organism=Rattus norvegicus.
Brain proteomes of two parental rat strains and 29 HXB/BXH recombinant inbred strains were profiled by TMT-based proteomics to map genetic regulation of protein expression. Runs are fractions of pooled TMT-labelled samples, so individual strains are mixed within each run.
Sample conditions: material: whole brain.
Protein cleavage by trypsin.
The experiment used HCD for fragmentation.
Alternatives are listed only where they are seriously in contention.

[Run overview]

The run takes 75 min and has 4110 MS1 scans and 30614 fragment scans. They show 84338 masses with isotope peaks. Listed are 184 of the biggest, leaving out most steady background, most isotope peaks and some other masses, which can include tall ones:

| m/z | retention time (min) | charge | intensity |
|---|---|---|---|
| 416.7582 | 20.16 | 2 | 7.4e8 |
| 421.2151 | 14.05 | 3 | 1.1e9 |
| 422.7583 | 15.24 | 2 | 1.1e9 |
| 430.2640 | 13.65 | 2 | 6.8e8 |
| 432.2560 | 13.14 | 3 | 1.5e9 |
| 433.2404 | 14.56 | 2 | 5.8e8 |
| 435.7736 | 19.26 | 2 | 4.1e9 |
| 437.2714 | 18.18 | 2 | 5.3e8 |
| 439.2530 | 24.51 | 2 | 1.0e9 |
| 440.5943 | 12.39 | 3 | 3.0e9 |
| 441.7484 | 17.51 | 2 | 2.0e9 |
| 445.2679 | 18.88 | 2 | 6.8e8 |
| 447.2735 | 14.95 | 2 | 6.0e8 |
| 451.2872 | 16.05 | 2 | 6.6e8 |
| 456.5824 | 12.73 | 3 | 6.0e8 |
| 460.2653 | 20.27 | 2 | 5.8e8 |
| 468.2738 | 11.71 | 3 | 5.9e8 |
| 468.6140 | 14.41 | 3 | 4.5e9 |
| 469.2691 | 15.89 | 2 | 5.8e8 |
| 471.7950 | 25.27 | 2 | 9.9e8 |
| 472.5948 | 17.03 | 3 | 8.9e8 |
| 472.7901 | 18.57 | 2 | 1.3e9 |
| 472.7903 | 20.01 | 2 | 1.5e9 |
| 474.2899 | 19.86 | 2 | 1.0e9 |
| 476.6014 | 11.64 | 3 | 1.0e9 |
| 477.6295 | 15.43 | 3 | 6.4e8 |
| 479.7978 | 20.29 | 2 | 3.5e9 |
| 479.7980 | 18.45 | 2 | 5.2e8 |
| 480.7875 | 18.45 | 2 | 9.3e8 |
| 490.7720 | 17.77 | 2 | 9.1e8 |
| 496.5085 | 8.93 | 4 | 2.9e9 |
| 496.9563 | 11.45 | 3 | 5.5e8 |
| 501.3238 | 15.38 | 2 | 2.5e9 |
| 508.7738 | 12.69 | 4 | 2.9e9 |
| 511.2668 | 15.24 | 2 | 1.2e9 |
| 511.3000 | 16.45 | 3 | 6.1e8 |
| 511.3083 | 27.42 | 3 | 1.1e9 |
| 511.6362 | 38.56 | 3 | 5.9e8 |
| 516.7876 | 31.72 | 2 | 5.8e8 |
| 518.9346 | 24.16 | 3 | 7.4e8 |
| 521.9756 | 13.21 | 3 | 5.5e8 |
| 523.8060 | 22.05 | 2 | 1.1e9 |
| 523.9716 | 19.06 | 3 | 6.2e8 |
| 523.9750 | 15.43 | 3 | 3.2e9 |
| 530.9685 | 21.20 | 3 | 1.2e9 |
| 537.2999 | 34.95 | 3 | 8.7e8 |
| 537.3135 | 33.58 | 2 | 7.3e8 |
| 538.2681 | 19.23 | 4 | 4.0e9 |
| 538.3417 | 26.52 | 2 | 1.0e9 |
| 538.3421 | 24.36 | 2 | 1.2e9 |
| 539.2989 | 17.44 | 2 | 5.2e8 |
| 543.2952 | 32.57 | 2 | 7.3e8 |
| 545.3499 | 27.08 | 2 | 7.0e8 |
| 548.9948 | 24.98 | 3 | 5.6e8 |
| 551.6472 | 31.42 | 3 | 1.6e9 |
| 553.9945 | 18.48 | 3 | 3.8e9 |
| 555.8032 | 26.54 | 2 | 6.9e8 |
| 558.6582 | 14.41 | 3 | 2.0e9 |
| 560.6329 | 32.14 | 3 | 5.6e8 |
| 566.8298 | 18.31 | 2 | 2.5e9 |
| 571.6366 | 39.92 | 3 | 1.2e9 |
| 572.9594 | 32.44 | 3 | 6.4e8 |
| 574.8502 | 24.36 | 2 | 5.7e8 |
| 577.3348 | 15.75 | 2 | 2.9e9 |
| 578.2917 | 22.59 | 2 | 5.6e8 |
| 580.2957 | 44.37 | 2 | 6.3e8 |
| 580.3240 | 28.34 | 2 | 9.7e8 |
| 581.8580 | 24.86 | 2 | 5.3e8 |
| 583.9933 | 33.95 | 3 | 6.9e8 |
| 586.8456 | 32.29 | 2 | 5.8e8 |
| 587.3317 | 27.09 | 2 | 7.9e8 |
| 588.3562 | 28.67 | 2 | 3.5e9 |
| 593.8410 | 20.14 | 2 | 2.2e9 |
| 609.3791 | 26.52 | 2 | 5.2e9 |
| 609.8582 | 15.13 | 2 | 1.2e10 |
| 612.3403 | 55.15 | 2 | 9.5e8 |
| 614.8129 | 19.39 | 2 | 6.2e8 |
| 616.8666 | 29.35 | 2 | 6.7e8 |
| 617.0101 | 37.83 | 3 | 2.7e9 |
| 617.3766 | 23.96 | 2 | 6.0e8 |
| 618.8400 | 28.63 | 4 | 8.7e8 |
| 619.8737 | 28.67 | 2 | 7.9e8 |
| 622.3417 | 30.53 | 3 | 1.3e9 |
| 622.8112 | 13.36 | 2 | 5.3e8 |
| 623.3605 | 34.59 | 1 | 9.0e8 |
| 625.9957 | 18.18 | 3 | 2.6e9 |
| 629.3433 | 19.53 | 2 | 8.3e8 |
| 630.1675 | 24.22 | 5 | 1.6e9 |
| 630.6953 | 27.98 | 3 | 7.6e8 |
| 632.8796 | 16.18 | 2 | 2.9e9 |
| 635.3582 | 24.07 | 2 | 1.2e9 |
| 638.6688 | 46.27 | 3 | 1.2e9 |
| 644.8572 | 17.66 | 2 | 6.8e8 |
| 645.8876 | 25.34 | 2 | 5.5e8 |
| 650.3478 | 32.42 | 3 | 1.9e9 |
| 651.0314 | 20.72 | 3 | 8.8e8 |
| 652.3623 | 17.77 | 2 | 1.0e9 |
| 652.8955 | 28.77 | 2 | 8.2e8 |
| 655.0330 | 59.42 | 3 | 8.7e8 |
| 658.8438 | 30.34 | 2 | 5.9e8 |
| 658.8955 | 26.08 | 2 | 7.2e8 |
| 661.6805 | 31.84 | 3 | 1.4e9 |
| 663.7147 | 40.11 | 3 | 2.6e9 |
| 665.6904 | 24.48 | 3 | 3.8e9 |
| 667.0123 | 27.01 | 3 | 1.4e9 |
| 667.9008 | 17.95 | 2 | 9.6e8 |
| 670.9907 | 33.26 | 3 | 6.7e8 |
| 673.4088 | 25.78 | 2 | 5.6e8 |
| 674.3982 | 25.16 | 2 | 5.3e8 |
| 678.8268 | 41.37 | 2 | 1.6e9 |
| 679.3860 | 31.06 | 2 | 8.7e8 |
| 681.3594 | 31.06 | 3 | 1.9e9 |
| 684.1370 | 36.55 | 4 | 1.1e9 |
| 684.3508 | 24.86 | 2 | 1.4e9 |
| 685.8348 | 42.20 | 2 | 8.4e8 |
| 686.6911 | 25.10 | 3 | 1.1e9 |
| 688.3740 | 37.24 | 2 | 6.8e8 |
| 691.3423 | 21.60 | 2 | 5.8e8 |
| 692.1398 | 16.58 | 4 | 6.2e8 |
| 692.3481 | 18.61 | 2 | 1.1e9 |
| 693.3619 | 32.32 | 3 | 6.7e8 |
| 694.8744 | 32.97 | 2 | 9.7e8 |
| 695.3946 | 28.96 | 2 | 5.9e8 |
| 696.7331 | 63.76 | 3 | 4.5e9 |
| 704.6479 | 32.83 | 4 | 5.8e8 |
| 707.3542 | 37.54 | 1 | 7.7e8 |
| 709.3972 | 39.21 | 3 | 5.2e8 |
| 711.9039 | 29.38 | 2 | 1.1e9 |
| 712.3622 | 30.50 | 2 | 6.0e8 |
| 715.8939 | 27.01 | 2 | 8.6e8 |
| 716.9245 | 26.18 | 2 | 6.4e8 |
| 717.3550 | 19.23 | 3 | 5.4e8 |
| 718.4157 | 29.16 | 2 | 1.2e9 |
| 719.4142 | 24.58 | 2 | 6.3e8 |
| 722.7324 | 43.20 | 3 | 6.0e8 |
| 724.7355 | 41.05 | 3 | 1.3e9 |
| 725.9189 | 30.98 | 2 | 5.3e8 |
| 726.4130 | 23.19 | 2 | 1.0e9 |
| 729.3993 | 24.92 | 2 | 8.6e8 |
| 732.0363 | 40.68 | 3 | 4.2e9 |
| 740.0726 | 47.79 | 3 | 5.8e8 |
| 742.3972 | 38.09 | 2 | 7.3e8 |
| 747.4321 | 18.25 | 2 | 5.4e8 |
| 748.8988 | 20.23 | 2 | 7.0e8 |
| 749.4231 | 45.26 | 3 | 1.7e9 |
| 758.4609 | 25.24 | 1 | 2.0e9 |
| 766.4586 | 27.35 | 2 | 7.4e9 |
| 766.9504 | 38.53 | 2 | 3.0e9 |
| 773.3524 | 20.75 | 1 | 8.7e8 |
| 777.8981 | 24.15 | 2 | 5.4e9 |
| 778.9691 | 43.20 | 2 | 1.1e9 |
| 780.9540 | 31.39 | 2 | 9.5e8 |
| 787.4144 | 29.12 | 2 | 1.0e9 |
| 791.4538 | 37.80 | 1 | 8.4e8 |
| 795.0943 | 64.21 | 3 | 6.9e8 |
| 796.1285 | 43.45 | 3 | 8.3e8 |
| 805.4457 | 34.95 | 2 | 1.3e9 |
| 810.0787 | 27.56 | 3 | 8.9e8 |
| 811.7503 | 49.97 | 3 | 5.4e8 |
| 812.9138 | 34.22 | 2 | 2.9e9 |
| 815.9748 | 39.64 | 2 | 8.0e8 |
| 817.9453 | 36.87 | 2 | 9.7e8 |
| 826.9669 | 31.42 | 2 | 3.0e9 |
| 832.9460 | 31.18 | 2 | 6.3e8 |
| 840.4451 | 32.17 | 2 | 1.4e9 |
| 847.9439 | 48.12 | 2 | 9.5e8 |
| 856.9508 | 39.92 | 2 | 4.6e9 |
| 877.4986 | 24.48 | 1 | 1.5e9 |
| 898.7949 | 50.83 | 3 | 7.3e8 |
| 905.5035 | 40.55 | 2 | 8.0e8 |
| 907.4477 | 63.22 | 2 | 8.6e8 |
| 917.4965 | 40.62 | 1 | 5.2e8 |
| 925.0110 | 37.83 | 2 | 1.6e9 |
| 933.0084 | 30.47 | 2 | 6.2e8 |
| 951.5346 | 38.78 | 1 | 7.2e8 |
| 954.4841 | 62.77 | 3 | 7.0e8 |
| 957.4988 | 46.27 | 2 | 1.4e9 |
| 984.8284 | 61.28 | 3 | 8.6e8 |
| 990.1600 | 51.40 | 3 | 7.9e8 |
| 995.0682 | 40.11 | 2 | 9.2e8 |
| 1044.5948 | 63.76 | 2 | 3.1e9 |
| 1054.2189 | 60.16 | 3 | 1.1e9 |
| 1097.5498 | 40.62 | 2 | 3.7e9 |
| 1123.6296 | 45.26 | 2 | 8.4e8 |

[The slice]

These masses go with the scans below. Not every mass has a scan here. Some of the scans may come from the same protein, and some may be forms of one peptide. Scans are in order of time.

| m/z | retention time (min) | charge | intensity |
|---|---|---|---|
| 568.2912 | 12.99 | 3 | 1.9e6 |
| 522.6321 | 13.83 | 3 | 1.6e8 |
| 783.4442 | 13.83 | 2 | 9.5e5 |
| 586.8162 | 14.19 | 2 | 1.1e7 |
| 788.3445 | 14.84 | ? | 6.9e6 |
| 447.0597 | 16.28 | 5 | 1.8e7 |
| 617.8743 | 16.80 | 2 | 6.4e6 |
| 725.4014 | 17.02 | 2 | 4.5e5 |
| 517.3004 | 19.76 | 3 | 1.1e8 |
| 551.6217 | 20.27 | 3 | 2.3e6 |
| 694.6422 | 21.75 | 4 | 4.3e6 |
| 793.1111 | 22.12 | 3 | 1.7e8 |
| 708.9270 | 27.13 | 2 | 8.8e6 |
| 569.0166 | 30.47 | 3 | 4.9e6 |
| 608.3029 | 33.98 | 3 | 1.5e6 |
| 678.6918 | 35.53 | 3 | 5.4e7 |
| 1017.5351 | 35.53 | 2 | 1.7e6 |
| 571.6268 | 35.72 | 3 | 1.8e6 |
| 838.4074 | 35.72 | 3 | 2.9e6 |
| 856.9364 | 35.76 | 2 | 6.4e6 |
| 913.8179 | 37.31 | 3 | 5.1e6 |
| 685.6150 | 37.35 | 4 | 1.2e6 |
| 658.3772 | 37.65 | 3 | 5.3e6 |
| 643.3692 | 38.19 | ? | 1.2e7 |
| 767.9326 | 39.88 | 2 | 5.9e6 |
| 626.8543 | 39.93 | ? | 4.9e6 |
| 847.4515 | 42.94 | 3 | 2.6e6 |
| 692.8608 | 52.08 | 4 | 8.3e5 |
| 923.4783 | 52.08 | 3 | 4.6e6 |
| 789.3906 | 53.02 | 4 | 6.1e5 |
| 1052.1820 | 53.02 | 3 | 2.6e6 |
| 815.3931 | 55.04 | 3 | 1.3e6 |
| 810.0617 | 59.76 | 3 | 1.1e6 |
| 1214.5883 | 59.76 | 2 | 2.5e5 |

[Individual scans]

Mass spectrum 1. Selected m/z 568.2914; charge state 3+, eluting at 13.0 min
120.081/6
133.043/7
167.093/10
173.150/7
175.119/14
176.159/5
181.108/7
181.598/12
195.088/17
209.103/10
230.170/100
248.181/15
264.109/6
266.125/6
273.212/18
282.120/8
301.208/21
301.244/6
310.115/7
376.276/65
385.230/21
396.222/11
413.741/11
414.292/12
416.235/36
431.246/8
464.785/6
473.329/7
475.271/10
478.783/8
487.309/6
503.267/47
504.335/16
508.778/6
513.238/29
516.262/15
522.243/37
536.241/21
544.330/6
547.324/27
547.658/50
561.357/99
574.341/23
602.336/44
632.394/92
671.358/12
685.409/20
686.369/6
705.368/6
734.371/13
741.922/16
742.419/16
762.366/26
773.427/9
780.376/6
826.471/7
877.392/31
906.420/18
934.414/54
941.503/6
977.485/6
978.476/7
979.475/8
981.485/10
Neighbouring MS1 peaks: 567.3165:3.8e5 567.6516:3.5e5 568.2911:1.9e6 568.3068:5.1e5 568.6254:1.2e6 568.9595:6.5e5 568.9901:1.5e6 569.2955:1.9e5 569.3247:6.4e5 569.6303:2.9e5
Plausible peptides:
  [TMT6plex]-ADSVC[Carbamidomethyl]DGHAGQK[TMT6plex] (confidence 0.99)
Peak labels:
- 133.043: imm C(cam)
- 167.093: int GH-CO
- 181.108: int HA-CO
- 195.088: int GH
- 209.103: int HA
- 230.170: cleaved tag
- 266.125: int GHA
- 273.212: a1
- 301.208: b1
- 310.115: int DGH
- 376.276: y1
- 385.230: y5++
- 413.741: y6++
- 416.235: b2
- 475.271: a3
- 487.309: y2-NH3
- 503.267: b3
- 504.335: y2
- 536.241: b8++
- 544.330: y3-NH3
- 561.357: y3
- 574.341: a4
- 602.336: b4
- 632.394: y4
- 734.371: a5
- 762.366: b5
- 826.471: y6
- 877.392: b6
- 906.420: a7
- 934.414: b7
- 941.503: y7

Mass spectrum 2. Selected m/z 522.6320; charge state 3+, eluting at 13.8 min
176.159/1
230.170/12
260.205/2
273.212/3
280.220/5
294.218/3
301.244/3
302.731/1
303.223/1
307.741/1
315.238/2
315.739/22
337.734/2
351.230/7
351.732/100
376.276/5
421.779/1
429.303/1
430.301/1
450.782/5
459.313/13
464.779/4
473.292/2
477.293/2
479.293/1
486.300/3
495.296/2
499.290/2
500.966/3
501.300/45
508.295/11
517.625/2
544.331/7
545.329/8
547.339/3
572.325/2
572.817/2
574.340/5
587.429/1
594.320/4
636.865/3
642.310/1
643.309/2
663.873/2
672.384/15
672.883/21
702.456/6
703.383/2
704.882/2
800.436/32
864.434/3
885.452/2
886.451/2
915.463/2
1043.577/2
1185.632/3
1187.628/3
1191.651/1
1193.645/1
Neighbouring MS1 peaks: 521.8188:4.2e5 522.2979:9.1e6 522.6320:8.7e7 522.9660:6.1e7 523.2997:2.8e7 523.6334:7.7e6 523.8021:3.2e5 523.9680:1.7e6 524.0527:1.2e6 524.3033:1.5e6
Plausible peptides:
  [TMT6plex]-K[TMT6plex]DPEDM[Oxidation]K[TMT6plex] (confidence 0.99)
Peak labels:
- 230.170: cleaved tag
- 294.218: b1++
- 351.732: b2++
- 376.276: y1
- 459.313: y2-CH4SO
- 464.779: b4++
- 501.300: prec-CH4SO+++
- 574.340: y3-CH4SO
- 587.429: b1
- 702.456: b2
- 703.383: y4-CH4SO
- 800.436: y5-CH4SO
- 864.434: y5
- 915.463: y6-CH4SO
- 1043.577: b5

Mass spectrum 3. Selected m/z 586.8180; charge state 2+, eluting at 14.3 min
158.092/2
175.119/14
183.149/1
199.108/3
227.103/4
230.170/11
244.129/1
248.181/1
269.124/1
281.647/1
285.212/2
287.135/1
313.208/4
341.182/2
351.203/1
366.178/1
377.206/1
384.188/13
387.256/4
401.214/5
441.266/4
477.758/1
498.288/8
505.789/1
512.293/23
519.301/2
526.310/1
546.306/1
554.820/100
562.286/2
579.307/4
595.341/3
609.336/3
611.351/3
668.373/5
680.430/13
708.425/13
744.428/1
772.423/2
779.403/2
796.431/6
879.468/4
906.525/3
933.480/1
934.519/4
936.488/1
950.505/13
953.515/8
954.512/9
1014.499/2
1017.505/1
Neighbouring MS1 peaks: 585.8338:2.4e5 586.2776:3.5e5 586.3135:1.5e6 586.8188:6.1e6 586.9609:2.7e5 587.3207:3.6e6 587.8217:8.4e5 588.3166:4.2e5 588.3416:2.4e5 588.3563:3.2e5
Plausible peptides:
  [TMT6plex]-M[Oxidation]QGPIPER (confidence 0.99)
Peak labels:
- 158.092: y1-NH3
- 175.119: y1
- 230.170: cleaved tag
- 287.135: y2-NH3
- 377.206: b1
- 384.188: y3-NH3
- 401.214: y3
- 441.266: b2-CH4SO
- 498.288: b3-CH4SO
- 554.820: prec-CH4SO++
- 562.286: b3
- 595.341: b4-CH4SO
- 611.351: y5
- 668.373: y6
- 708.425: b5-CH4SO
- 744.428: a5
- 772.423: b5
- 779.403: y7-NH3
- 796.431: y7
- 934.519: b7-CH4SO

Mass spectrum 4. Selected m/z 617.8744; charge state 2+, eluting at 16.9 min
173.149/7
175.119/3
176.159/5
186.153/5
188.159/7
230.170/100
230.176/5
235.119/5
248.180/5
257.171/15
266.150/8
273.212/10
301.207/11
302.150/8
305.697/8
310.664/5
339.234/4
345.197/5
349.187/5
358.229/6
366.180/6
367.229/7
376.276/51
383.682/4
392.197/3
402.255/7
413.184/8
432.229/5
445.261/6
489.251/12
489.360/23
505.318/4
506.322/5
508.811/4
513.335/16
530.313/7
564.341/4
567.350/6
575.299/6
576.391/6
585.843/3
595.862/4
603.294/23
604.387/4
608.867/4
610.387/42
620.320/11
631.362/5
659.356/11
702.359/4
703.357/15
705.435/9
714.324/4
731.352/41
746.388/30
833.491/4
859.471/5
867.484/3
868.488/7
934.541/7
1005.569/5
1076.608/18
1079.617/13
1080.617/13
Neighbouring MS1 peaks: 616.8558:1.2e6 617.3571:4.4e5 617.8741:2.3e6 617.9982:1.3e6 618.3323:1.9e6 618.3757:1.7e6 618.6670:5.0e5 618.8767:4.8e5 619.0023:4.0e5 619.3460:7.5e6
Plausible peptides:
  [TMT6plex]-ATQTDIK[TMT6plex] (confidence 0.99)
Peak labels:
- 230.170: cleaved tag
- 273.212: a1
- 301.207: b1
- 376.276: y1
- 402.255: b2
- 489.360: y2
- 530.313: b3
- 604.387: y3
- 608.867: prec-H2O++
- 631.362: b4
- 705.435: y4
- 746.388: b5
- 833.491: y5
- 859.471: b6
- 934.541: y6

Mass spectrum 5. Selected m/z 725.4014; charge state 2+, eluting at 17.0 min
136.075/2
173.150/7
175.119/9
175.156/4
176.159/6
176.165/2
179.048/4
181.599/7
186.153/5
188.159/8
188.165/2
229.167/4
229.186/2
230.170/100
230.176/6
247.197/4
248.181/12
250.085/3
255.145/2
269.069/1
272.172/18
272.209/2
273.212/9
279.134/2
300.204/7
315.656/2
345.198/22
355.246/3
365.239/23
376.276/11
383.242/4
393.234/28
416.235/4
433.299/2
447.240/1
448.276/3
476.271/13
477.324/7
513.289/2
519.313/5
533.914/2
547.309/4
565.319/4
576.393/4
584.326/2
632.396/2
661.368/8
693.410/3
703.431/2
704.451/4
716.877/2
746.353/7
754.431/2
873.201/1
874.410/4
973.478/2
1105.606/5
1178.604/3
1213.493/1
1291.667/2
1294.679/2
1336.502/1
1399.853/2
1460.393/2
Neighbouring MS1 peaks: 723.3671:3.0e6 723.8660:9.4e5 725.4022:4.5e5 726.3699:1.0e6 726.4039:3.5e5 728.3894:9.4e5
Plausible peptides:
  [TMT6plex]-DATNDQVTK[TMT6plex] (confidence 0.99)
Peak labels:
- 230.170: cleaved tag
- 345.198: b1
- 376.276: y1
- 416.235: b2
- 477.324: y2
- 576.393: y3
- 704.451: y4
- 746.353: b5
- 874.410: b6
- 973.478: b7
- 1105.606: y8

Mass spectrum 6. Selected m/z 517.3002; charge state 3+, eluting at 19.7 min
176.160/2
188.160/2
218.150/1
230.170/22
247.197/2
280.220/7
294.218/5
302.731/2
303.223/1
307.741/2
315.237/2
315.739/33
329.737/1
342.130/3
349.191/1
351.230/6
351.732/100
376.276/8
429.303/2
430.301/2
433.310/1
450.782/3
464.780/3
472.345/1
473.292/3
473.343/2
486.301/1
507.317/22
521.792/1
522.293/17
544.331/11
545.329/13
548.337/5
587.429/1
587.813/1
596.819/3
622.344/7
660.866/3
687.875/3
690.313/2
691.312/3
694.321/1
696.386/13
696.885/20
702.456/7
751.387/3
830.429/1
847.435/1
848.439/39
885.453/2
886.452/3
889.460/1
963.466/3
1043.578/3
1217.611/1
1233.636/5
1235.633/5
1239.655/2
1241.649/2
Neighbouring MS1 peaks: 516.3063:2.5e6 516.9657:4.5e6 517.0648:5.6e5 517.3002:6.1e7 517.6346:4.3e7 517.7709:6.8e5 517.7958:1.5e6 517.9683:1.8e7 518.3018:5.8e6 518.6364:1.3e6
Against scan 2, this peptide measures about 16.00 Da lighter. Recurring here: scan 2's b1, b1++, b2, b2++, b4++, b5 and y1. Shifted by that mass: that scan's y5 to 848.439.
Plausible peptides:
  [TMT6plex]-K[TMT6plex]DPEDMK[TMT6plex] (confidence 0.99)
Peak labels:
- 230.170: cleaved tag
- 294.218: b1++
- 342.130: int DPE
- 351.732: b2++
- 376.276: y1
- 464.780: b4++
- 507.317: y2
- 522.293: b5++
- 587.429: b1
- 587.813: b6++
- 622.344: y3
- 702.456: b2
- 751.387: y4
- 830.429: y5-H2O
- 848.439: y5
- 963.466: y6
- 1043.578: b5

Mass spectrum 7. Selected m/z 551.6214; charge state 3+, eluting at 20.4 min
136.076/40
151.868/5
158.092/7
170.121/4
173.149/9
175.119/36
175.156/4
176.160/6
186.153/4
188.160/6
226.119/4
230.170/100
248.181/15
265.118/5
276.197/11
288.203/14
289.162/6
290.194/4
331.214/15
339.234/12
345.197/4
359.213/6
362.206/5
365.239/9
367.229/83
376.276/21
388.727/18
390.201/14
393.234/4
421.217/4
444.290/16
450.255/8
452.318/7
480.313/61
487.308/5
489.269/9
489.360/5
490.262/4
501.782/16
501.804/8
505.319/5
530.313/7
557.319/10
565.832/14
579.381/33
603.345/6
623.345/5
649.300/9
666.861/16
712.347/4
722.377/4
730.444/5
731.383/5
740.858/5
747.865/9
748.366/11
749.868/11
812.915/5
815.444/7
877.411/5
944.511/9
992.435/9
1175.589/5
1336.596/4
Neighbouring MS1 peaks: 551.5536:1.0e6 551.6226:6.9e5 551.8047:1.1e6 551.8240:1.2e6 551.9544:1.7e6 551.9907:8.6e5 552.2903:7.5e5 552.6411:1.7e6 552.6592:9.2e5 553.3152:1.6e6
Plausible peptides:
  [TMT6plex]-C[Carbamidomethyl]VC[Carbamidomethyl]LDDK[TMT6plex]ER (confidence 0.99)
Peak labels:
- 158.092: y1-NH3
- 175.119: y1
- 230.170: cleaved tag
- 331.214: y3++
- 362.206: a1
- 388.727: y4++
- 390.201: b1
- 489.269: b2
- 649.300: b3
- 877.411: b5
- 992.435: b6

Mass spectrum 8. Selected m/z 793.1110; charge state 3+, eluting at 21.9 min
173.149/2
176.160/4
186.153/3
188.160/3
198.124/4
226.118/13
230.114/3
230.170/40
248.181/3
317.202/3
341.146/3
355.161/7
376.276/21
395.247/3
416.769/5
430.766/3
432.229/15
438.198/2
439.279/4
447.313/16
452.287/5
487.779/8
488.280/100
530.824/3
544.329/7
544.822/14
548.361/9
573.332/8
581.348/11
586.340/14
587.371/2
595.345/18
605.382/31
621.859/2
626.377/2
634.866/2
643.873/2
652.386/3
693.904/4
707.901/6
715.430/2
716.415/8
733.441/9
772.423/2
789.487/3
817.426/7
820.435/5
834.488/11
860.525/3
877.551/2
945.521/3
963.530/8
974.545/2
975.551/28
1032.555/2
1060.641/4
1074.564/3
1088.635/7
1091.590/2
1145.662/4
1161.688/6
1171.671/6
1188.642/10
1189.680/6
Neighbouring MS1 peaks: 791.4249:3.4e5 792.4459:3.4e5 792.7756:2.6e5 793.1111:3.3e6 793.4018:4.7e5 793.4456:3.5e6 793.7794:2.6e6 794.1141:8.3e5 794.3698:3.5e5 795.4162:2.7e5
Plausible peptides:
  [TMT6plex]-SDK[TMT6plex]ADLTPQETQGTAK[TMT6plex] (confidence 0.99)
Peak labels:
- 198.124: int PQ-CO
- 226.118: int PQ
- 230.114: int TQ
- 230.170: cleaved tag
- 317.202: b1
- 355.161: int PQE
- 376.276: y1
- 395.247: b3++
- 430.766: b4++
- 432.229: b2
- 447.313: y2
- 488.280: b5++
- 544.329: int DK[TMT6plex]A
- 544.822: b6++
- 548.361: y3
- 586.340: b7-H2O++
- 587.371: y4-H2O
- 595.345: b7++
- 605.382: y4
- 634.866: b8-H2O++
- 643.873: b8++
- 707.901: b9++
- 715.430: y5-H2O
- 716.415: y5-NH3
- 733.441: y5
- 772.423: b10++
- 789.487: b3
- 834.488: y6
- 860.525: b4
- 945.521: y7-H2O
- 963.530: y7
- 975.551: b5
- 1060.641: a6
- 1074.564: y8-NH3
- 1088.635: b6
- 1091.590: y8
- 1161.688: a7
- 1171.671: b7-H2O
- 1188.642: y9
- 1189.680: b7

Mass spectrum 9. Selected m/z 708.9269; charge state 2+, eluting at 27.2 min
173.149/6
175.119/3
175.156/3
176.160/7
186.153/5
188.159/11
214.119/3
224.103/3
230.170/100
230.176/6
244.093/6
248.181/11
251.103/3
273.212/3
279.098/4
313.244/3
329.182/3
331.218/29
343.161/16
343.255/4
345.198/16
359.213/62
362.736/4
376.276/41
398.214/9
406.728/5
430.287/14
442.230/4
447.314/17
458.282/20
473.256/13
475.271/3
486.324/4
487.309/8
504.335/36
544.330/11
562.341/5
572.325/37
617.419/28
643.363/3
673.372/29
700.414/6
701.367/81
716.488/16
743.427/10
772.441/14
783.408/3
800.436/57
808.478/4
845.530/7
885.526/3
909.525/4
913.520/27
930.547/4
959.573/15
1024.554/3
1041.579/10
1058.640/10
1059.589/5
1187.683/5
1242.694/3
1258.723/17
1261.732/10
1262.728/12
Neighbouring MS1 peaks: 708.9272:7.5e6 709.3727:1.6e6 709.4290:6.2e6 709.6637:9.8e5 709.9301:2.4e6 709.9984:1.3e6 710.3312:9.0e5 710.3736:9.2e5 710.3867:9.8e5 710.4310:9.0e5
Plausible peptides:
  [TMT6plex]-EVNEVIQK[TMT6plex] (confidence 0.99)
Peak labels:
- 214.119: int VN
- 230.170: cleaved tag
- 244.093: int NE
- 331.218: a1
- 343.161: int VNE
- 359.213: b1
- 376.276: y1
- 430.287: a2
- 442.230: int VNEV
- 458.282: b2
- 486.324: y2-H2O
- 487.309: y2-NH3
- 504.335: y2
- 544.330: a3
- 572.325: b3
- 617.419: y3
- 673.372: a4
- 700.414: prec-NH3++
- 701.367: b4
- 716.488: y4
- 772.441: a5
- 783.408: b5-NH3
- 800.436: b5
- 845.530: y5
- 885.526: a6
- 913.520: b6
- 959.573: y6
- 1024.554: b7-NH3
- 1041.579: b7
- 1058.640: y7

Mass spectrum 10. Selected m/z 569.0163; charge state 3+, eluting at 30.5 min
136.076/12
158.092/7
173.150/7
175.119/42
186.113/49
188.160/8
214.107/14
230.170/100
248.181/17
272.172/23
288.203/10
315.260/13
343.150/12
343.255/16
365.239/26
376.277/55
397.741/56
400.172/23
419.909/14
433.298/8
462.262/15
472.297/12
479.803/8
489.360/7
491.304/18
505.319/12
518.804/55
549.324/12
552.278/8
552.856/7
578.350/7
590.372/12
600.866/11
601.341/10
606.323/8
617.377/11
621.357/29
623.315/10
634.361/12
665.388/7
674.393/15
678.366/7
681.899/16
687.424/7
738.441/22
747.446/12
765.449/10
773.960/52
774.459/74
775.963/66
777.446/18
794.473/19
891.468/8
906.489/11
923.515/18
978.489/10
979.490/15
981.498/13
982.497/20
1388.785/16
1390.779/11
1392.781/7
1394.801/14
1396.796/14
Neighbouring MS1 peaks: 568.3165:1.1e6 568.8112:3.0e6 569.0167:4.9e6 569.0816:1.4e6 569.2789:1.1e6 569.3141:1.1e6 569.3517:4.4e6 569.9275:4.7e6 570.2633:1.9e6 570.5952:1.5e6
Plausible peptides:
  [TMT6plex]-LEEK[TMT6plex]LEEK[TMT6plex] (confidence 0.99)
Peak labels:
- 230.170: cleaved tag
- 315.260: a1
- 343.255: b1
- 376.277: y1
- 472.297: b2
- 479.803: b4++
- 505.319: y2
- 552.856: y5++
- 600.866: b6++
- 601.341: b3
- 617.377: y6++
- 634.361: y3
- 665.388: b7++
- 681.899: y7++
- 747.446: y4

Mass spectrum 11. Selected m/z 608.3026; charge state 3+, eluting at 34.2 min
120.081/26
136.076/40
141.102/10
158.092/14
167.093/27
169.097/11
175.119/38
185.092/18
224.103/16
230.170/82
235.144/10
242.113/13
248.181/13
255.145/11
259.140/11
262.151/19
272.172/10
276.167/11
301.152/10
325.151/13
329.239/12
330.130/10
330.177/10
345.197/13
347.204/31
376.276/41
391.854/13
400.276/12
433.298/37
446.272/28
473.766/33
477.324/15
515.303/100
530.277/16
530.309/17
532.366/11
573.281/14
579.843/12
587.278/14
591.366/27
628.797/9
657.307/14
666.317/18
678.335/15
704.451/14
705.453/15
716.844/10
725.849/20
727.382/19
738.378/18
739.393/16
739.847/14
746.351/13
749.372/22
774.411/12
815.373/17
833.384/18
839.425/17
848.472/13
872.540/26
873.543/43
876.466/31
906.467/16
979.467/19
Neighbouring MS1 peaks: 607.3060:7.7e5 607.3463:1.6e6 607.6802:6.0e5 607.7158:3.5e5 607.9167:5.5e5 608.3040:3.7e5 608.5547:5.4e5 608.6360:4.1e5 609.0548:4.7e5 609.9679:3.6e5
Plausible peptides:
  [TMT6plex]-NADSESLQAGWYPR (confidence 0.99)
Peak labels:
- 136.076: imm Y
- 158.092: y1-NH3
- 175.119: y1
- 230.170: cleaved tag
- 255.145: y2-NH3
- 272.172: y2
- 530.277: b3
- 678.335: y5
- 746.351: b5
- 749.372: y6
- 815.373: b6-H2O
- 833.384: b6

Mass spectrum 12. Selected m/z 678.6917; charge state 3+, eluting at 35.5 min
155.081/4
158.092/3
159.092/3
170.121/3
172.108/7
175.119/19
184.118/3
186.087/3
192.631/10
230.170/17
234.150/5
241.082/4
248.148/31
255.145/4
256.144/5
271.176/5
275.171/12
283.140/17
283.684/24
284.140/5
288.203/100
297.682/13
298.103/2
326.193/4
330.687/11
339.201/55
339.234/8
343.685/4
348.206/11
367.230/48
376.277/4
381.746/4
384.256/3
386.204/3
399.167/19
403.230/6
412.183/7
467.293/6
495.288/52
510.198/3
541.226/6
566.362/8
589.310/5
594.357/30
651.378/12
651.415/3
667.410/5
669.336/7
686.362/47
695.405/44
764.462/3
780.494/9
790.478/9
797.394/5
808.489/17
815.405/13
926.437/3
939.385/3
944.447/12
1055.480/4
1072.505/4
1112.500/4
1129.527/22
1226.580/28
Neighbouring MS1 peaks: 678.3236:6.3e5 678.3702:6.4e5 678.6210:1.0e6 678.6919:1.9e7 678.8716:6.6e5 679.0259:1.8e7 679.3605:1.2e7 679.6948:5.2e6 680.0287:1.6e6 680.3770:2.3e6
Plausible peptides:
  [TMT6plex]-HQVTLPGQEEPWDIR (confidence 0.99)
Peak labels:
- 155.081: int PG
- 158.092: y1-NH3
- 159.092: imm W
- 175.119: y1
- 184.118: b1++
- 186.087: int GQ
- 230.170: cleaved tag
- 248.148: b2++
- 256.144: int PW-CO
- 271.176: y2-NH3
- 283.140: int PGQ
- 284.140: int PW
- 288.203: y2
- 297.682: b3++
- 339.201: b4-H2O++
- 339.234: a1
- 343.685: y5++
- 348.206: b4++
- 367.230: b1
- 386.204: y3-NH3
- 399.167: int PWD
- 403.230: y3
- 412.183: int PGQE
- 467.293: a2
- 495.288: b2
- 541.226: int PGQEE
- 566.362: a3
- 589.310: y4
- 594.357: b3
- 667.410: a4
- 669.336: y5-NH3
- 686.362: y5
- 695.405: b4
- 780.494: a5
- 790.478: b5-H2O
- 797.394: y6-H2O
- 808.489: b5
- 815.405: y6
- 926.437: y7-H2O
- 944.447: y7
- 1055.480: y8-NH3
- 1072.505: y8
- 1112.500: y9-NH3
- 1129.527: y9
- 1226.580: y10

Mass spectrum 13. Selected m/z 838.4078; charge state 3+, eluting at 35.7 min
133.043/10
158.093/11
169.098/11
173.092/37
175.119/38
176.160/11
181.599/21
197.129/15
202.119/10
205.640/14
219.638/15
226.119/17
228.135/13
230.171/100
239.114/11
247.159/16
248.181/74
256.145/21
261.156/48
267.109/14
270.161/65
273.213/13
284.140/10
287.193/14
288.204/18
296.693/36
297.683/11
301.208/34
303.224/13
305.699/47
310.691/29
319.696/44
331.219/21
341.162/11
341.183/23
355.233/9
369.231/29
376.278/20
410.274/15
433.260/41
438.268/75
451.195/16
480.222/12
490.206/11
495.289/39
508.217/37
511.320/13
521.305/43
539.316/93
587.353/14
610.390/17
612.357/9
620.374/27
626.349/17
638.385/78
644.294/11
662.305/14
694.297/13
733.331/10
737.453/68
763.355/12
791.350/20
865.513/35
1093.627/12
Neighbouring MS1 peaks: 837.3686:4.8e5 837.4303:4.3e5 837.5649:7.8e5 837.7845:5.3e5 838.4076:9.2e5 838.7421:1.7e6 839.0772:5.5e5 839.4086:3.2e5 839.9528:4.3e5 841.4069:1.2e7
Plausible peptides:
  [TMT6plex]-AHTVVQLDC[Carbamidomethyl]EPWGPSHEPAGP (confidence 0.90)
Peak labels:
- 133.043: imm C(cam)
- 169.098: int PA
- 173.092: y2
- 219.638: b2++
- 226.119: y3-H2O
- 228.135: int VQ
- 230.171: cleaved tag
- 239.114: int HT
- 256.145: int PW-CO
- 261.156: b3-H2O++
- 267.109: int HE
- 270.161: b3++
- 273.213: a1
- 284.140: int PW
- 301.208: b1
- 310.691: b4-H2O++
- 319.696: b4++
- 341.162: int PWG
- 341.183: y4
- 369.231: b5++
- 410.274: a2
- 433.260: b6++
- 438.268: b2
- 451.195: int PSHE
- 511.320: a3
- 521.305: b3-H2O
- 539.316: b3
- 610.390: a4
- 620.374: b4-H2O
- 638.385: b4
- 662.305: int PWGPSH
- 737.453: b5
- 865.513: b6
- 1093.627: b8

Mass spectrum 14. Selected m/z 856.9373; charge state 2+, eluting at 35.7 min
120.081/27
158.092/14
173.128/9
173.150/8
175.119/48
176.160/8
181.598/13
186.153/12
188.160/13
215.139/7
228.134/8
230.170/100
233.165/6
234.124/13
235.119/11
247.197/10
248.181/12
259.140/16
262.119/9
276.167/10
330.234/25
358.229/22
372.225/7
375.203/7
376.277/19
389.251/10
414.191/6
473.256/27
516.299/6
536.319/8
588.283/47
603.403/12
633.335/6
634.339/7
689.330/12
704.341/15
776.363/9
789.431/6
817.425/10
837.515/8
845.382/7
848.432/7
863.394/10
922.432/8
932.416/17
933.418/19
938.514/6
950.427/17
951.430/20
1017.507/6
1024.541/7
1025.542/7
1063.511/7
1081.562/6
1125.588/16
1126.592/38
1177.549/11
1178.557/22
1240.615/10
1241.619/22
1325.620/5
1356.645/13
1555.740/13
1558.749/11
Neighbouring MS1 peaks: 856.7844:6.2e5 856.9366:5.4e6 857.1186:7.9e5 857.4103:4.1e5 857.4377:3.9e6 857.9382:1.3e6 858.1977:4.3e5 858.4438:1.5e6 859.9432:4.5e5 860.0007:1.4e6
Plausible peptides:
  [TMT6plex]-QDDTSSSINFLTR (confidence 0.99)
Peak labels:
- 120.081: imm F
- 158.092: y1-NH3
- 175.119: y1
- 215.139: int LT
- 228.134: int IN
- 230.170: cleaved tag
- 234.124: int NF-CO
- 259.140: y2-NH3
- 262.119: int NF
- 276.167: y2
- 330.234: a1
- 358.229: b1
- 372.225: y3-NH3
- 375.203: int INF
- 389.251: y3
- 473.256: b2
- 536.319: y4
- 588.283: b3
- 633.335: y5-NH3
- 689.330: b4
- 776.363: b5
- 845.382: b6-H2O
- 863.394: b6
- 922.432: a7
- 932.416: b7-H2O
- 933.418: b7-H2O M+1
- 950.427: b7
- 951.430: b7 M+1
- 1024.541: y9
- 1025.542: y9 M+1
- 1063.511: b8
- 1125.588: y10
- 1177.549: b9
- 1240.615: y11
Probably mixed in: [TMT6plex]-SQDSGIAEM[Oxidation]EELPVPHNIK[TMT6plex]/3 at m/z 856.78, with y1 376.277, y3 603.403, b5 704.341, b6 817.425, y5 837.515, b8 1017.507

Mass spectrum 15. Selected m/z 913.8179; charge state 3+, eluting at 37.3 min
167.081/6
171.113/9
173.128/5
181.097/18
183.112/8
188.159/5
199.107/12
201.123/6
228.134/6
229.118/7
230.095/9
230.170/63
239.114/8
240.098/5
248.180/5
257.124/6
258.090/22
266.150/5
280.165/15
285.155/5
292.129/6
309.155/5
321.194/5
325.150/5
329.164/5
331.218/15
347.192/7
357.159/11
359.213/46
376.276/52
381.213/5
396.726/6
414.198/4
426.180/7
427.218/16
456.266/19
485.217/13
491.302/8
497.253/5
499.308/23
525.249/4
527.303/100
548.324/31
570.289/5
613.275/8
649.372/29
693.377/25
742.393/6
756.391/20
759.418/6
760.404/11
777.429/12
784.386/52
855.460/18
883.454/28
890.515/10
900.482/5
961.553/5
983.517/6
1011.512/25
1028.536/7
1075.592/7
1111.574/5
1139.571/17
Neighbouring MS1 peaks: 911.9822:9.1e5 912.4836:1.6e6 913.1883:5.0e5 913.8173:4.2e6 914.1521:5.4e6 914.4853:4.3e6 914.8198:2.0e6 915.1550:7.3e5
Plausible peptides:
  [TMT6plex]-EPAPC[Carbamidomethyl]VQQPTVEVNALQTGDK[TMT6plex] (confidence 0.99)
Peak labels:
- 171.113: int PT-CO
- 173.128: int TV-CO
- 181.097: int PT-H2O
- 183.112: int TV-H2O
- 199.107: int PT
- 201.123: int TV
- 228.134: int VQ
- 229.118: int VE
- 230.095: int PC[Carbamidomethyl]-CO
- 230.170: cleaved tag
- 257.124: int QQ
- 258.090: int PC[Carbamidomethyl]
- 266.150: y3-NH3++
- 285.155: int VNA
- 331.218: a1
- 357.159: int PC[Carbamidomethyl]V
- 359.213: b1
- 376.276: y1
- 414.198: int EVNA
- 426.180: int PAPC[Carbamidomethyl]
- 427.218: int PTVE
- 456.266: b2
- 485.217: int PC[Carbamidomethyl]VQ
- 491.302: y2
- 499.308: a3
- 525.249: int PAPC[Carbamidomethyl]V
- 527.303: b3
- 548.324: y3
- 613.275: int PC[Carbamidomethyl]VQQ
- 649.372: y4
- 693.377: y11-NH3++
- 756.391: a5
- 759.418: y5-H2O
- 760.404: y5-NH3
- 777.429: y5
- 784.386: b5
- 855.460: a6
- 883.454: b6
- 890.515: y6
- 961.553: y7
- 983.517: a7
- 1011.512: b7
- 1075.592: y8
- 1111.574: a8
- 1139.571: b8

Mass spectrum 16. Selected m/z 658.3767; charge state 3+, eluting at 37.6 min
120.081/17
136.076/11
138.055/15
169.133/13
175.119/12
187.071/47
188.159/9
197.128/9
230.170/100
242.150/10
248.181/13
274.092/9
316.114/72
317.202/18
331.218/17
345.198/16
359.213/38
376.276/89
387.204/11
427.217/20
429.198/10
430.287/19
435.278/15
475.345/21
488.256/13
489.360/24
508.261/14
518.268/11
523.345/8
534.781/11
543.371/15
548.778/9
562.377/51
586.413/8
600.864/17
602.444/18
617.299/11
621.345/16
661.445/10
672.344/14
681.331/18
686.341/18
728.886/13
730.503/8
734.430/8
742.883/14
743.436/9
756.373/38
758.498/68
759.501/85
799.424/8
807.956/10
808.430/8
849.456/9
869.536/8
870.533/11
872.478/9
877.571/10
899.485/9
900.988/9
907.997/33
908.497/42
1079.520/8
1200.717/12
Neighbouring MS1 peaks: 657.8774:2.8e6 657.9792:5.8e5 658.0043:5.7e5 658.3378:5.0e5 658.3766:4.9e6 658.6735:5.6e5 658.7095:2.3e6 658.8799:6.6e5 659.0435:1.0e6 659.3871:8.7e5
Plausible peptides:
  [TMT6plex]-EEERPPEFQLLK[TMT6plex] (confidence 0.99)
Peak labels:
- 120.081: imm F
- 230.170: cleaved tag
- 331.218: a1
- 359.213: b1
- 376.276: y1
- 387.204: b4++
- 427.217: b5-NH3++
- 488.256: b2
- 489.360: y2
- 548.778: b7++
- 600.864: y8++
- 602.444: y3
- 617.299: b3
- 686.341: b9++
- 730.503: y4
- 734.430: y10-H2O++
- 742.883: b10++
- 743.436: y10++
- 756.373: b4-NH3
- 799.424: b11++
- 807.956: y11++
- 877.571: y5
- 1079.520: b7-NH3
- 1200.717: y8

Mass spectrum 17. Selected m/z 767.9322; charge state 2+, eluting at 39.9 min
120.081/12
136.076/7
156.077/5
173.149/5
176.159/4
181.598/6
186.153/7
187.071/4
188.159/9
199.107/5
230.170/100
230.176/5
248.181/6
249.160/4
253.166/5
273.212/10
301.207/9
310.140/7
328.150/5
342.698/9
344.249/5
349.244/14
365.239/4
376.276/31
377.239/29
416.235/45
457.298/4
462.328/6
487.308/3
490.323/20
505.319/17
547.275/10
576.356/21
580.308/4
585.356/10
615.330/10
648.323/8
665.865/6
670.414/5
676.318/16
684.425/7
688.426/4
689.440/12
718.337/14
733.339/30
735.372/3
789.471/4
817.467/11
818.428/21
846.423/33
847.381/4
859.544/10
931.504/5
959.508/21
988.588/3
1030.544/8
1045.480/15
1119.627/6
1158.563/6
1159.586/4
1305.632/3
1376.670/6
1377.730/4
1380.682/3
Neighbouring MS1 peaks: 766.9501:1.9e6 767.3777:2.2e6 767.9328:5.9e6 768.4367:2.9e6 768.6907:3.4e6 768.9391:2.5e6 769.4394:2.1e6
Plausible peptides:
  [TMT6plex]-ADMEGLIAEK[TMT6plex] (confidence 0.99)
Peak labels:
- 230.170: cleaved tag
- 273.212: a1
- 301.207: b1
- 376.276: y1
- 416.235: b2
- 487.308: y2-H2O
- 505.319: y2
- 547.275: b3
- 576.356: y3
- 648.323: a4
- 676.318: b4
- 689.440: y4
- 733.339: b5
- 818.428: a6
- 846.423: b6
- 859.544: y6
- 959.508: b7
- 988.588: y7
- 1030.544: b8
- 1119.627: y8
- 1159.586: b9

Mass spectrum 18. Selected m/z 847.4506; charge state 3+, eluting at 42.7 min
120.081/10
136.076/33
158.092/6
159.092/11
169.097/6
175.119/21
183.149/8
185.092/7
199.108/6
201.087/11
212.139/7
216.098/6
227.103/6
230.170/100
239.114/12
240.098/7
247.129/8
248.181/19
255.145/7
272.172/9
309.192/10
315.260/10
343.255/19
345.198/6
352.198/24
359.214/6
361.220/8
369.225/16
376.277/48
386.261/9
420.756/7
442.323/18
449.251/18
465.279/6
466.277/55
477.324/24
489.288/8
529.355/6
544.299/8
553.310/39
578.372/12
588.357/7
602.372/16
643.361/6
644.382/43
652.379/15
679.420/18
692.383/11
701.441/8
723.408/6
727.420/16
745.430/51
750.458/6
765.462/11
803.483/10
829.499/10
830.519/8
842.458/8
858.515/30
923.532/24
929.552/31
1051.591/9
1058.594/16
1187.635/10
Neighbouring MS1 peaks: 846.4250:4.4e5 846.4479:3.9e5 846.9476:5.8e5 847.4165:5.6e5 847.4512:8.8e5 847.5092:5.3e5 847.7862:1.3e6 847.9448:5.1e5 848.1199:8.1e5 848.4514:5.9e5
Plausible peptides:
  [TMT6plex]-LVSDTLAEESSQQGTLVSPPPR (confidence 0.99)
Peak labels:
- 158.092: y1-NH3
- 175.119: y1
- 185.092: int SP
- 201.087: int AE
- 216.098: int SQ
- 230.170: cleaved tag
- 255.145: y2-NH3
- 272.172: y2
- 315.260: a1
- 343.255: b1
- 352.198: y3-NH3
- 369.225: y3
- 442.323: b2
- 449.251: y4-NH3
- 466.277: y4
- 529.355: b3
- 553.310: y5
- 644.382: b4
- 652.379: y6
- 727.420: b5-H2O
- 745.430: b5
- 765.462: y7
- 830.519: a6
- 858.515: b6
- 923.532: y9
- 929.552: b7
- 1051.591: y10
- 1058.594: b8
- 1187.635: b9

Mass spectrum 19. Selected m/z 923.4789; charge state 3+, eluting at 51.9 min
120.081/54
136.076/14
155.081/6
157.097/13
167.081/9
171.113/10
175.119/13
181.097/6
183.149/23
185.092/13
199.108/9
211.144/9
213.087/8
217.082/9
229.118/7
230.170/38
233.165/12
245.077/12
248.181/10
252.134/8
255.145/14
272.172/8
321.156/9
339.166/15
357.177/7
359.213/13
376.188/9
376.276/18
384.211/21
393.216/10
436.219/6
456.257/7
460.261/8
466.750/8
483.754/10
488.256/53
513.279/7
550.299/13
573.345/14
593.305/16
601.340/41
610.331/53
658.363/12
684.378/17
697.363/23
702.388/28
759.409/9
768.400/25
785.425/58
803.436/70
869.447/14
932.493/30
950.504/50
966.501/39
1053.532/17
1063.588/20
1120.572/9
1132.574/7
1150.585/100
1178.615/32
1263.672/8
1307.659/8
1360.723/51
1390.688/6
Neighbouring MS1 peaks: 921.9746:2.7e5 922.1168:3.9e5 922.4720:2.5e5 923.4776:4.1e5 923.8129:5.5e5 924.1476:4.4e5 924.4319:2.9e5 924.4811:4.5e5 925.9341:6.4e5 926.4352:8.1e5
Plausible peptides:
  [TMT6plex]-EEITTFIDETPLPSPTASPGPSPR (confidence 0.99)
Peak labels:
- 120.081: imm F
- 155.081: int PG
- 157.097: int PS-CO
- 167.081: int PS-H2O
- 171.113: int TP-CO
- 175.119: y1
- 181.097: int TP-H2O
- 183.149: int PL-CO
- 185.092: int PS
- 199.108: int TP
- 211.144: int PL
- 217.082: int DE-CO
- 229.118: int ID
- 230.170: cleaved tag
- 245.077: int DE
- 252.134: int PGP
- 255.145: y2-NH3
- 272.172: y2
- 339.166: int SPGP
- 357.177: int SPTA
- 359.213: b1
- 376.188: y8-NH3++
- 436.219: int PGPSP
- 456.257: y4
- 460.261: a2
- 483.754: y10++
- 488.256: b2
- 513.279: y5
- 573.345: a3
- 593.305: y6-NH3
- 601.340: b3
- 610.331: y6
- 684.378: b4-H2O
- 697.363: y7
- 702.388: b4
- 768.400: y8
- 785.425: b5-H2O
- 803.436: b5
- 869.447: y9
- 932.493: b6-H2O
- 950.504: b6
- 966.501: y10
- 1053.532: y11
- 1063.588: b7
- 1132.574: y12-H2O
- 1150.585: y12
- 1178.615: b8
- 1263.672: y13
- 1307.659: b9
- 1360.723: y14
- 1390.688: b10-H2O

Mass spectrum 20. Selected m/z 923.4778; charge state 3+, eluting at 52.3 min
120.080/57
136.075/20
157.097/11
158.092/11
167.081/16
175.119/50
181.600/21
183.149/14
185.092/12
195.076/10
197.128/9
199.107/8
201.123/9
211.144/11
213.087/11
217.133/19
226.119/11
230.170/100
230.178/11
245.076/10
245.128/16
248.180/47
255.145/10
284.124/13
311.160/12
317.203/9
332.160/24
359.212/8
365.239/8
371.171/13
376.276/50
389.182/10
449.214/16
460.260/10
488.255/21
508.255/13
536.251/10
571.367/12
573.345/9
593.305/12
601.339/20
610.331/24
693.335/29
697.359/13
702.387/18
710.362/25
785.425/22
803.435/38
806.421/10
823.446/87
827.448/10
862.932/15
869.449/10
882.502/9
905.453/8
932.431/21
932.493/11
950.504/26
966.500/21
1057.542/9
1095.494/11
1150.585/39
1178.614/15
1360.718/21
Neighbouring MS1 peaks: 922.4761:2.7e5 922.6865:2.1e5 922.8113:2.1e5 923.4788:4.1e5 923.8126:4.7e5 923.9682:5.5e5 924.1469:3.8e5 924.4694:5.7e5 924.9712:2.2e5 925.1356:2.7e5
Same precursor as scan 19 and at about the same time. Shared peaks include scan 19's b8, y1, y6, y7, y9, y10, y12 and y14.
Plausible peptides:
  [TMT6plex]-EEITTFIDETPLPSPTASPGPSPR (confidence 0.99)
Peak labels:
- 120.080: imm F
- 158.092: y1-NH3
- 175.119: y1
- 230.170: cleaved tag
- 255.145: y2-NH3
- 359.212: b1
- 460.260: a2
- 488.255: b2
- 573.345: a3
- 593.305: y6-NH3
- 601.339: b3
- 610.331: y6
- 697.359: y7
- 702.387: b4
- 785.425: b5-H2O
- 803.435: b5
- 869.449: y9
- 932.493: b6-H2O
- 950.504: b6
- 966.500: y10
- 1150.585: y12
- 1178.614: b8
- 1360.718: y14

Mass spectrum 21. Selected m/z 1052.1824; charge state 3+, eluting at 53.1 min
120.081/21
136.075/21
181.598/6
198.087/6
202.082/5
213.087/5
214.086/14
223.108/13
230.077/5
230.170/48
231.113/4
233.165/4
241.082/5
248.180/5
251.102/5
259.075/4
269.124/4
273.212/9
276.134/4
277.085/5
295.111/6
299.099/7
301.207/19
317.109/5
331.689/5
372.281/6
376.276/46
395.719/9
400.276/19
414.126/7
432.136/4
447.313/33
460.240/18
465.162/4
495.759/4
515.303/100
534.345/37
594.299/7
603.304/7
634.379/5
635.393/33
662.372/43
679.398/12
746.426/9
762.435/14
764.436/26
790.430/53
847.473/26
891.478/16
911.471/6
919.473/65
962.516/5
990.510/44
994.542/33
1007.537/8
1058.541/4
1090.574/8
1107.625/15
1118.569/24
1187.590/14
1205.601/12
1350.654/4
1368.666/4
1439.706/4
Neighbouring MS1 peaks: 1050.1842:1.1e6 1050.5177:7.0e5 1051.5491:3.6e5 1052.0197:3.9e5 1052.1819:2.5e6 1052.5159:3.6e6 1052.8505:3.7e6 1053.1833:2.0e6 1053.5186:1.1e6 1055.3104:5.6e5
Plausible peptides:
  [TMT6plex]-AVDFQEAQSYADDNSLLFM[Oxidation]ETSAK[TMT6plex] (confidence 0.99)
Peak labels:
- 120.081: imm F
- 136.075: imm Y
- 202.082: int NS
- 223.108: int SY-CO
- 230.077: int DN
- 230.170: cleaved tag
- 251.102: int SY
- 259.075: int M[Oxidation]E-H2O
- 273.212: a1
- 276.134: int FQ
- 277.085: int M[Oxidation]E
- 295.111: int FM[Oxidation]
- 299.099: int DNS-H2O
- 301.207: b1
- 317.109: int DNS
- 372.281: a2
- 376.276: y1
- 400.276: b2
- 432.136: int DDNS
- 447.313: y2
- 465.162: int YADD
- 515.303: b3
- 534.345: y3
- 634.379: a4
- 635.393: y4
- 662.372: b4
- 746.426: y5-H2O
- 762.435: a5
- 764.436: y5
- 790.430: b5
- 847.473: y6-CH4SO
- 891.478: a6
- 911.471: y6
- 919.473: b6
- 962.516: a7
- 990.510: b7
- 994.542: y7-CH4SO
- 1058.541: y7
- 1090.574: a8
- 1107.625: y8-CH4SO
- 1118.569: b8
- 1187.590: b9-H2O
- 1205.601: b9
- 1350.654: b10-H2O
- 1368.666: b10
- 1439.706: b11

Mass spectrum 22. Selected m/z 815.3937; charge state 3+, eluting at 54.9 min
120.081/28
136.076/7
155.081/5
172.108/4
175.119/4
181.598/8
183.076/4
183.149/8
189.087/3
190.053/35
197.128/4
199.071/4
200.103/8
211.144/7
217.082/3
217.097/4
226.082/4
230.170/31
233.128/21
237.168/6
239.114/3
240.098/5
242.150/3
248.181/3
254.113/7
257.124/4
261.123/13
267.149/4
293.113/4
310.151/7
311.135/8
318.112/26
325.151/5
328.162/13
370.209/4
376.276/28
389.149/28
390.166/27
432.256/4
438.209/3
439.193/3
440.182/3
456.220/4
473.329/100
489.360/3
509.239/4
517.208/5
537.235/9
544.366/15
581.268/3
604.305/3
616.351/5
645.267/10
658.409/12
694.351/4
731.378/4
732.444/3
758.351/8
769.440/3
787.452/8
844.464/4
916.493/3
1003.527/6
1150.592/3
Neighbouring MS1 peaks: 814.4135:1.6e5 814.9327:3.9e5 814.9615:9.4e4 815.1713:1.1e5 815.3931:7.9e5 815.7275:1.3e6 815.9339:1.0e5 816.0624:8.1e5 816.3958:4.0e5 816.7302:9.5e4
Plausible peptides:
  [Acetyl]-M[Oxidation]QAQQLPYEFFSEENAPK[TMT6plex] (confidence 0.99)
Peak labels:
- 120.081: imm F
- 136.076: imm Y
- 172.108: int QA-CO
- 183.149: int LP-CO
- 189.087: int SE-CO
- 190.053: b1
- 199.071: int SE-H2O
- 200.103: int QA
- 211.144: int LP
- 217.082: int SE
- 230.170: cleaved tag
- 233.128: int PY-CO
- 237.168: y2++
- 242.150: int QL
- 254.113: b2-CH4SO
- 257.124: int QQ
- 261.123: int PY
- 293.113: int YE
- 318.112: b2
- 325.151: b3-CH4SO
- 328.162: int QAQ
- 370.209: int QQL
- 376.276: y1
- 389.149: b3
- 390.166: int PYE
- 440.182: int YEF
- 456.220: int QAQQ
- 473.329: y2
- 517.208: b4
- 537.235: int PYEF
- 544.366: y3
- 581.268: b5-CH4SO
- 645.267: b5
- 658.409: y4
- 694.351: b6-CH4SO
- 758.351: b6
- 769.440: y5-H2O
- 787.452: y5
- 916.493: y6
- 1003.527: y7
- 1150.592: y8

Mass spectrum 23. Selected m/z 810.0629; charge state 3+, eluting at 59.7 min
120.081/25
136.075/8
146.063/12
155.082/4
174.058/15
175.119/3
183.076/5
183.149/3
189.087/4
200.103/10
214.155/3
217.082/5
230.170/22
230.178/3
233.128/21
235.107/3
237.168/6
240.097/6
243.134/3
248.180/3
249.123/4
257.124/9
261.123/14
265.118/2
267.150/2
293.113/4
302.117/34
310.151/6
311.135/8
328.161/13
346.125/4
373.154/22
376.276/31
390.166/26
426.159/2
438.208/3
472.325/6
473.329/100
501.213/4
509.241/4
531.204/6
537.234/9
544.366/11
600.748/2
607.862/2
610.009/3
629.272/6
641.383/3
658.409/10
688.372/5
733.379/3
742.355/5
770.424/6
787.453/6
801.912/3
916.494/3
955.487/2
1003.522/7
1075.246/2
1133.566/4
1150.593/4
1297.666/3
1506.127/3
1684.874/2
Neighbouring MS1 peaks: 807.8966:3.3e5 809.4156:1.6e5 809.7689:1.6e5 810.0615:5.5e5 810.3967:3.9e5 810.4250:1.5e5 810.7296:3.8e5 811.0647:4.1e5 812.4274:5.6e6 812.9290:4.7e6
Compared with scan 22, the neutral mass is about 15.99 Da lighter. The peaks in common include scan 22's y2, y2++, y3, y4, y5, y6, y7 and y8. Shifted by that mass: scan 22's b1 to 174.058, b2 to 302.117, b3 to 373.154, b4 to 501.213, b5 to 629.272.
Plausible peptides:
  [Acetyl]-MQAQQLPYEFFSEENAPK[TMT6plex] (confidence 0.99)
Peak labels:
- 120.081: imm F
- 136.075: imm Y
- 146.063: a1
- 174.058: b1
- 189.087: int SE-CO
- 200.103: int QA
- 217.082: int SE
- 230.170: cleaved tag
- 233.128: int PY-CO
- 235.107: int FS
- 237.168: y2++
- 257.124: int QQ
- 261.123: int PY
- 265.118: int YE-CO
- 293.113: int YE
- 302.117: b2
- 328.161: int QAQ
- 346.125: int SEE
- 373.154: b3
- 376.276: y1
- 390.166: int PYE
- 473.329: y2
- 501.213: b4
- 537.234: int PYEF
- 544.366: y3
- 629.272: b5
- 641.383: y4-NH3
- 658.409: y4
- 742.355: b6
- 770.424: y5-NH3
- 787.453: y5
- 916.494: y6
- 955.487: y14-H2O++
- 1003.522: y7
- 1133.566: y8-NH3
- 1150.593: y8
- 1297.666: y9

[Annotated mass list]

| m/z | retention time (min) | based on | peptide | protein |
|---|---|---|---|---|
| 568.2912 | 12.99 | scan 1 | [TMT6plex]-ADSVC[Carbamidomethyl]DGHAGQK[TMT6plex] | Bcas1 (or a close relative) |
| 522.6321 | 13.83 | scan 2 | [TMT6plex]-K[TMT6plex]DPEDM[Oxidation]K[TMT6plex] | Bcas1 (or a close relative) |
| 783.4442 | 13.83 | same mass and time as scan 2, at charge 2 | [TMT6plex]-K[TMT6plex]DPEDM[Oxidation]K[TMT6plex] | Bcas1 (or a close relative) |
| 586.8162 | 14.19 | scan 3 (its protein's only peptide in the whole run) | [TMT6plex]-M[Oxidation]QGPIPER | Map2k7 (rests on one peptide) |
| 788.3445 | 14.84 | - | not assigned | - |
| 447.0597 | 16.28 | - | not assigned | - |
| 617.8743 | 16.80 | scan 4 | [TMT6plex]-ATQTDIK[TMT6plex] | Bltp1 |
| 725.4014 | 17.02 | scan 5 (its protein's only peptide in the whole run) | [TMT6plex]-DATNDQVTK[TMT6plex] | Idh1 (rests on one peptide) |
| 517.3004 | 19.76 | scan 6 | [TMT6plex]-K[TMT6plex]DPEDMK[TMT6plex] | Bcas1 (or a close relative) |
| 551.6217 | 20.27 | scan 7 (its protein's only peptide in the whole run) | [TMT6plex]-C[Carbamidomethyl]VC[Carbamidomethyl]LDDK[TMT6plex]ER | Eif2ak4 (rests on one peptide) |
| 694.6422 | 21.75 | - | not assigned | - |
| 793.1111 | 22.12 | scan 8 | [TMT6plex]-SDK[TMT6plex]ADLTPQETQGTAK[TMT6plex] | Bcas1 (or a close relative) |
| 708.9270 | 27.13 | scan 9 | [TMT6plex]-EVNEVIQK[TMT6plex] | Bltp1 |
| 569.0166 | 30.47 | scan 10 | [TMT6plex]-LEEK[TMT6plex]LEEK[TMT6plex] | Golga4 |
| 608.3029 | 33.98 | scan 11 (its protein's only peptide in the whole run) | [TMT6plex]-NADSESLQAGWYPR | Nudt18 (rests on one peptide) |
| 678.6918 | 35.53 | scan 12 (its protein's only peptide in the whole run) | [TMT6plex]-HQVTLPGQEEPWDIR | Urm1 (rests on one peptide) |
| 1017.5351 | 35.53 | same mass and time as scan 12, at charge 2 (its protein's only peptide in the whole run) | [TMT6plex]-HQVTLPGQEEPWDIR | Urm1 (rests on one peptide) |
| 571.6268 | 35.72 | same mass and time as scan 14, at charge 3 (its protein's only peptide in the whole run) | [TMT6plex]-QDDTSSSINFLTR | Polb (rests on one peptide) |
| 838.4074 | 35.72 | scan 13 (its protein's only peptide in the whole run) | [TMT6plex]-AHTVVQLDC[Carbamidomethyl]EPWGPSHEPAGP | Lrfn3 (rests on one peptide) |
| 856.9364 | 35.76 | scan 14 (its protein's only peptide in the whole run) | [TMT6plex]-QDDTSSSINFLTR | Polb (rests on one peptide) |
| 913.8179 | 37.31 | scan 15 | [TMT6plex]-EPAPC[Carbamidomethyl]VQQPTVEVNALQTGDK[TMT6plex] | Bcas1 (or a close relative) |
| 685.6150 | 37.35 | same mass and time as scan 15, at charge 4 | [TMT6plex]-EPAPC[Carbamidomethyl]VQQPTVEVNALQTGDK[TMT6plex] | Bcas1 (or a close relative) |
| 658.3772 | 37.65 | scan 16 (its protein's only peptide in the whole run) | [TMT6plex]-EEERPPEFQLLK[TMT6plex] | Rpap2 (rests on one peptide) |
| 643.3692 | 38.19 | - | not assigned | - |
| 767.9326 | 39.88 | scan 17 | [TMT6plex]-ADMEGLIAEK[TMT6plex] | Golga4 |
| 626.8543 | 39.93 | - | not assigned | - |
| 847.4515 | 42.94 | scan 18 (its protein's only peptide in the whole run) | [TMT6plex]-LVSDTLAEESSQQGTLVSPPPR | Zfr2 (rests on one peptide) |
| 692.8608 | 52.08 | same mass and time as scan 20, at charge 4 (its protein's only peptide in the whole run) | [TMT6plex]-EEITTFIDETPLPSPTASPGPSPR | Gpr162 (rests on one peptide) |
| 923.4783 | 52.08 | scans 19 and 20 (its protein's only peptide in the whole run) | [TMT6plex]-EEITTFIDETPLPSPTASPGPSPR | Gpr162 (rests on one peptide) |
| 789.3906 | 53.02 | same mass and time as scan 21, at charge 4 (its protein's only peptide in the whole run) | [TMT6plex]-AVDFQEAQSYADDNSLLFM[Oxidation]ETSAK[TMT6plex] | Rab5a (rests on one peptide) |
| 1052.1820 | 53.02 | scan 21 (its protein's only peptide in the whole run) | [TMT6plex]-AVDFQEAQSYADDNSLLFM[Oxidation]ETSAK[TMT6plex] | Rab5a (rests on one peptide) |
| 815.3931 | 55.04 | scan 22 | [Acetyl]-M[Oxidation]QAQQLPYEFFSEENAPK[TMT6plex] | Sos1 |
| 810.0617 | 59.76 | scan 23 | [Acetyl]-MQAQQLPYEFFSEENAPK[TMT6plex] | Sos1 |
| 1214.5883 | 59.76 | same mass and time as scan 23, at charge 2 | [Acetyl]-MQAQQLPYEFFSEENAPK[TMT6plex] | Sos1 |

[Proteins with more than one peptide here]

- Scans 1, 2, 6, 8 and 15: 4 peptides of Isoform 3 of Breast carcinoma-amplified sequence 1 homolog (Bcas1, Q3ZB98-3). These scans cover residues 304-310, 314-325, 368-383 and 493-513 of its 556 residues. Each could also come from a close relative.
- Scans 4 and 9: 2 peptides of Bridge-like lipid transfer protein family member 1 (Bltp1, F1LVK0). These scans cover residues 2587-2593 and 3103-3110 of its 5042 residues.
- Scans 10 and 17: 2 peptides of Golgin subfamily A member 4 (Golga4, Q5U4E6). These scans cover residues 296-303 and 1352-1361 of its 2259 residues.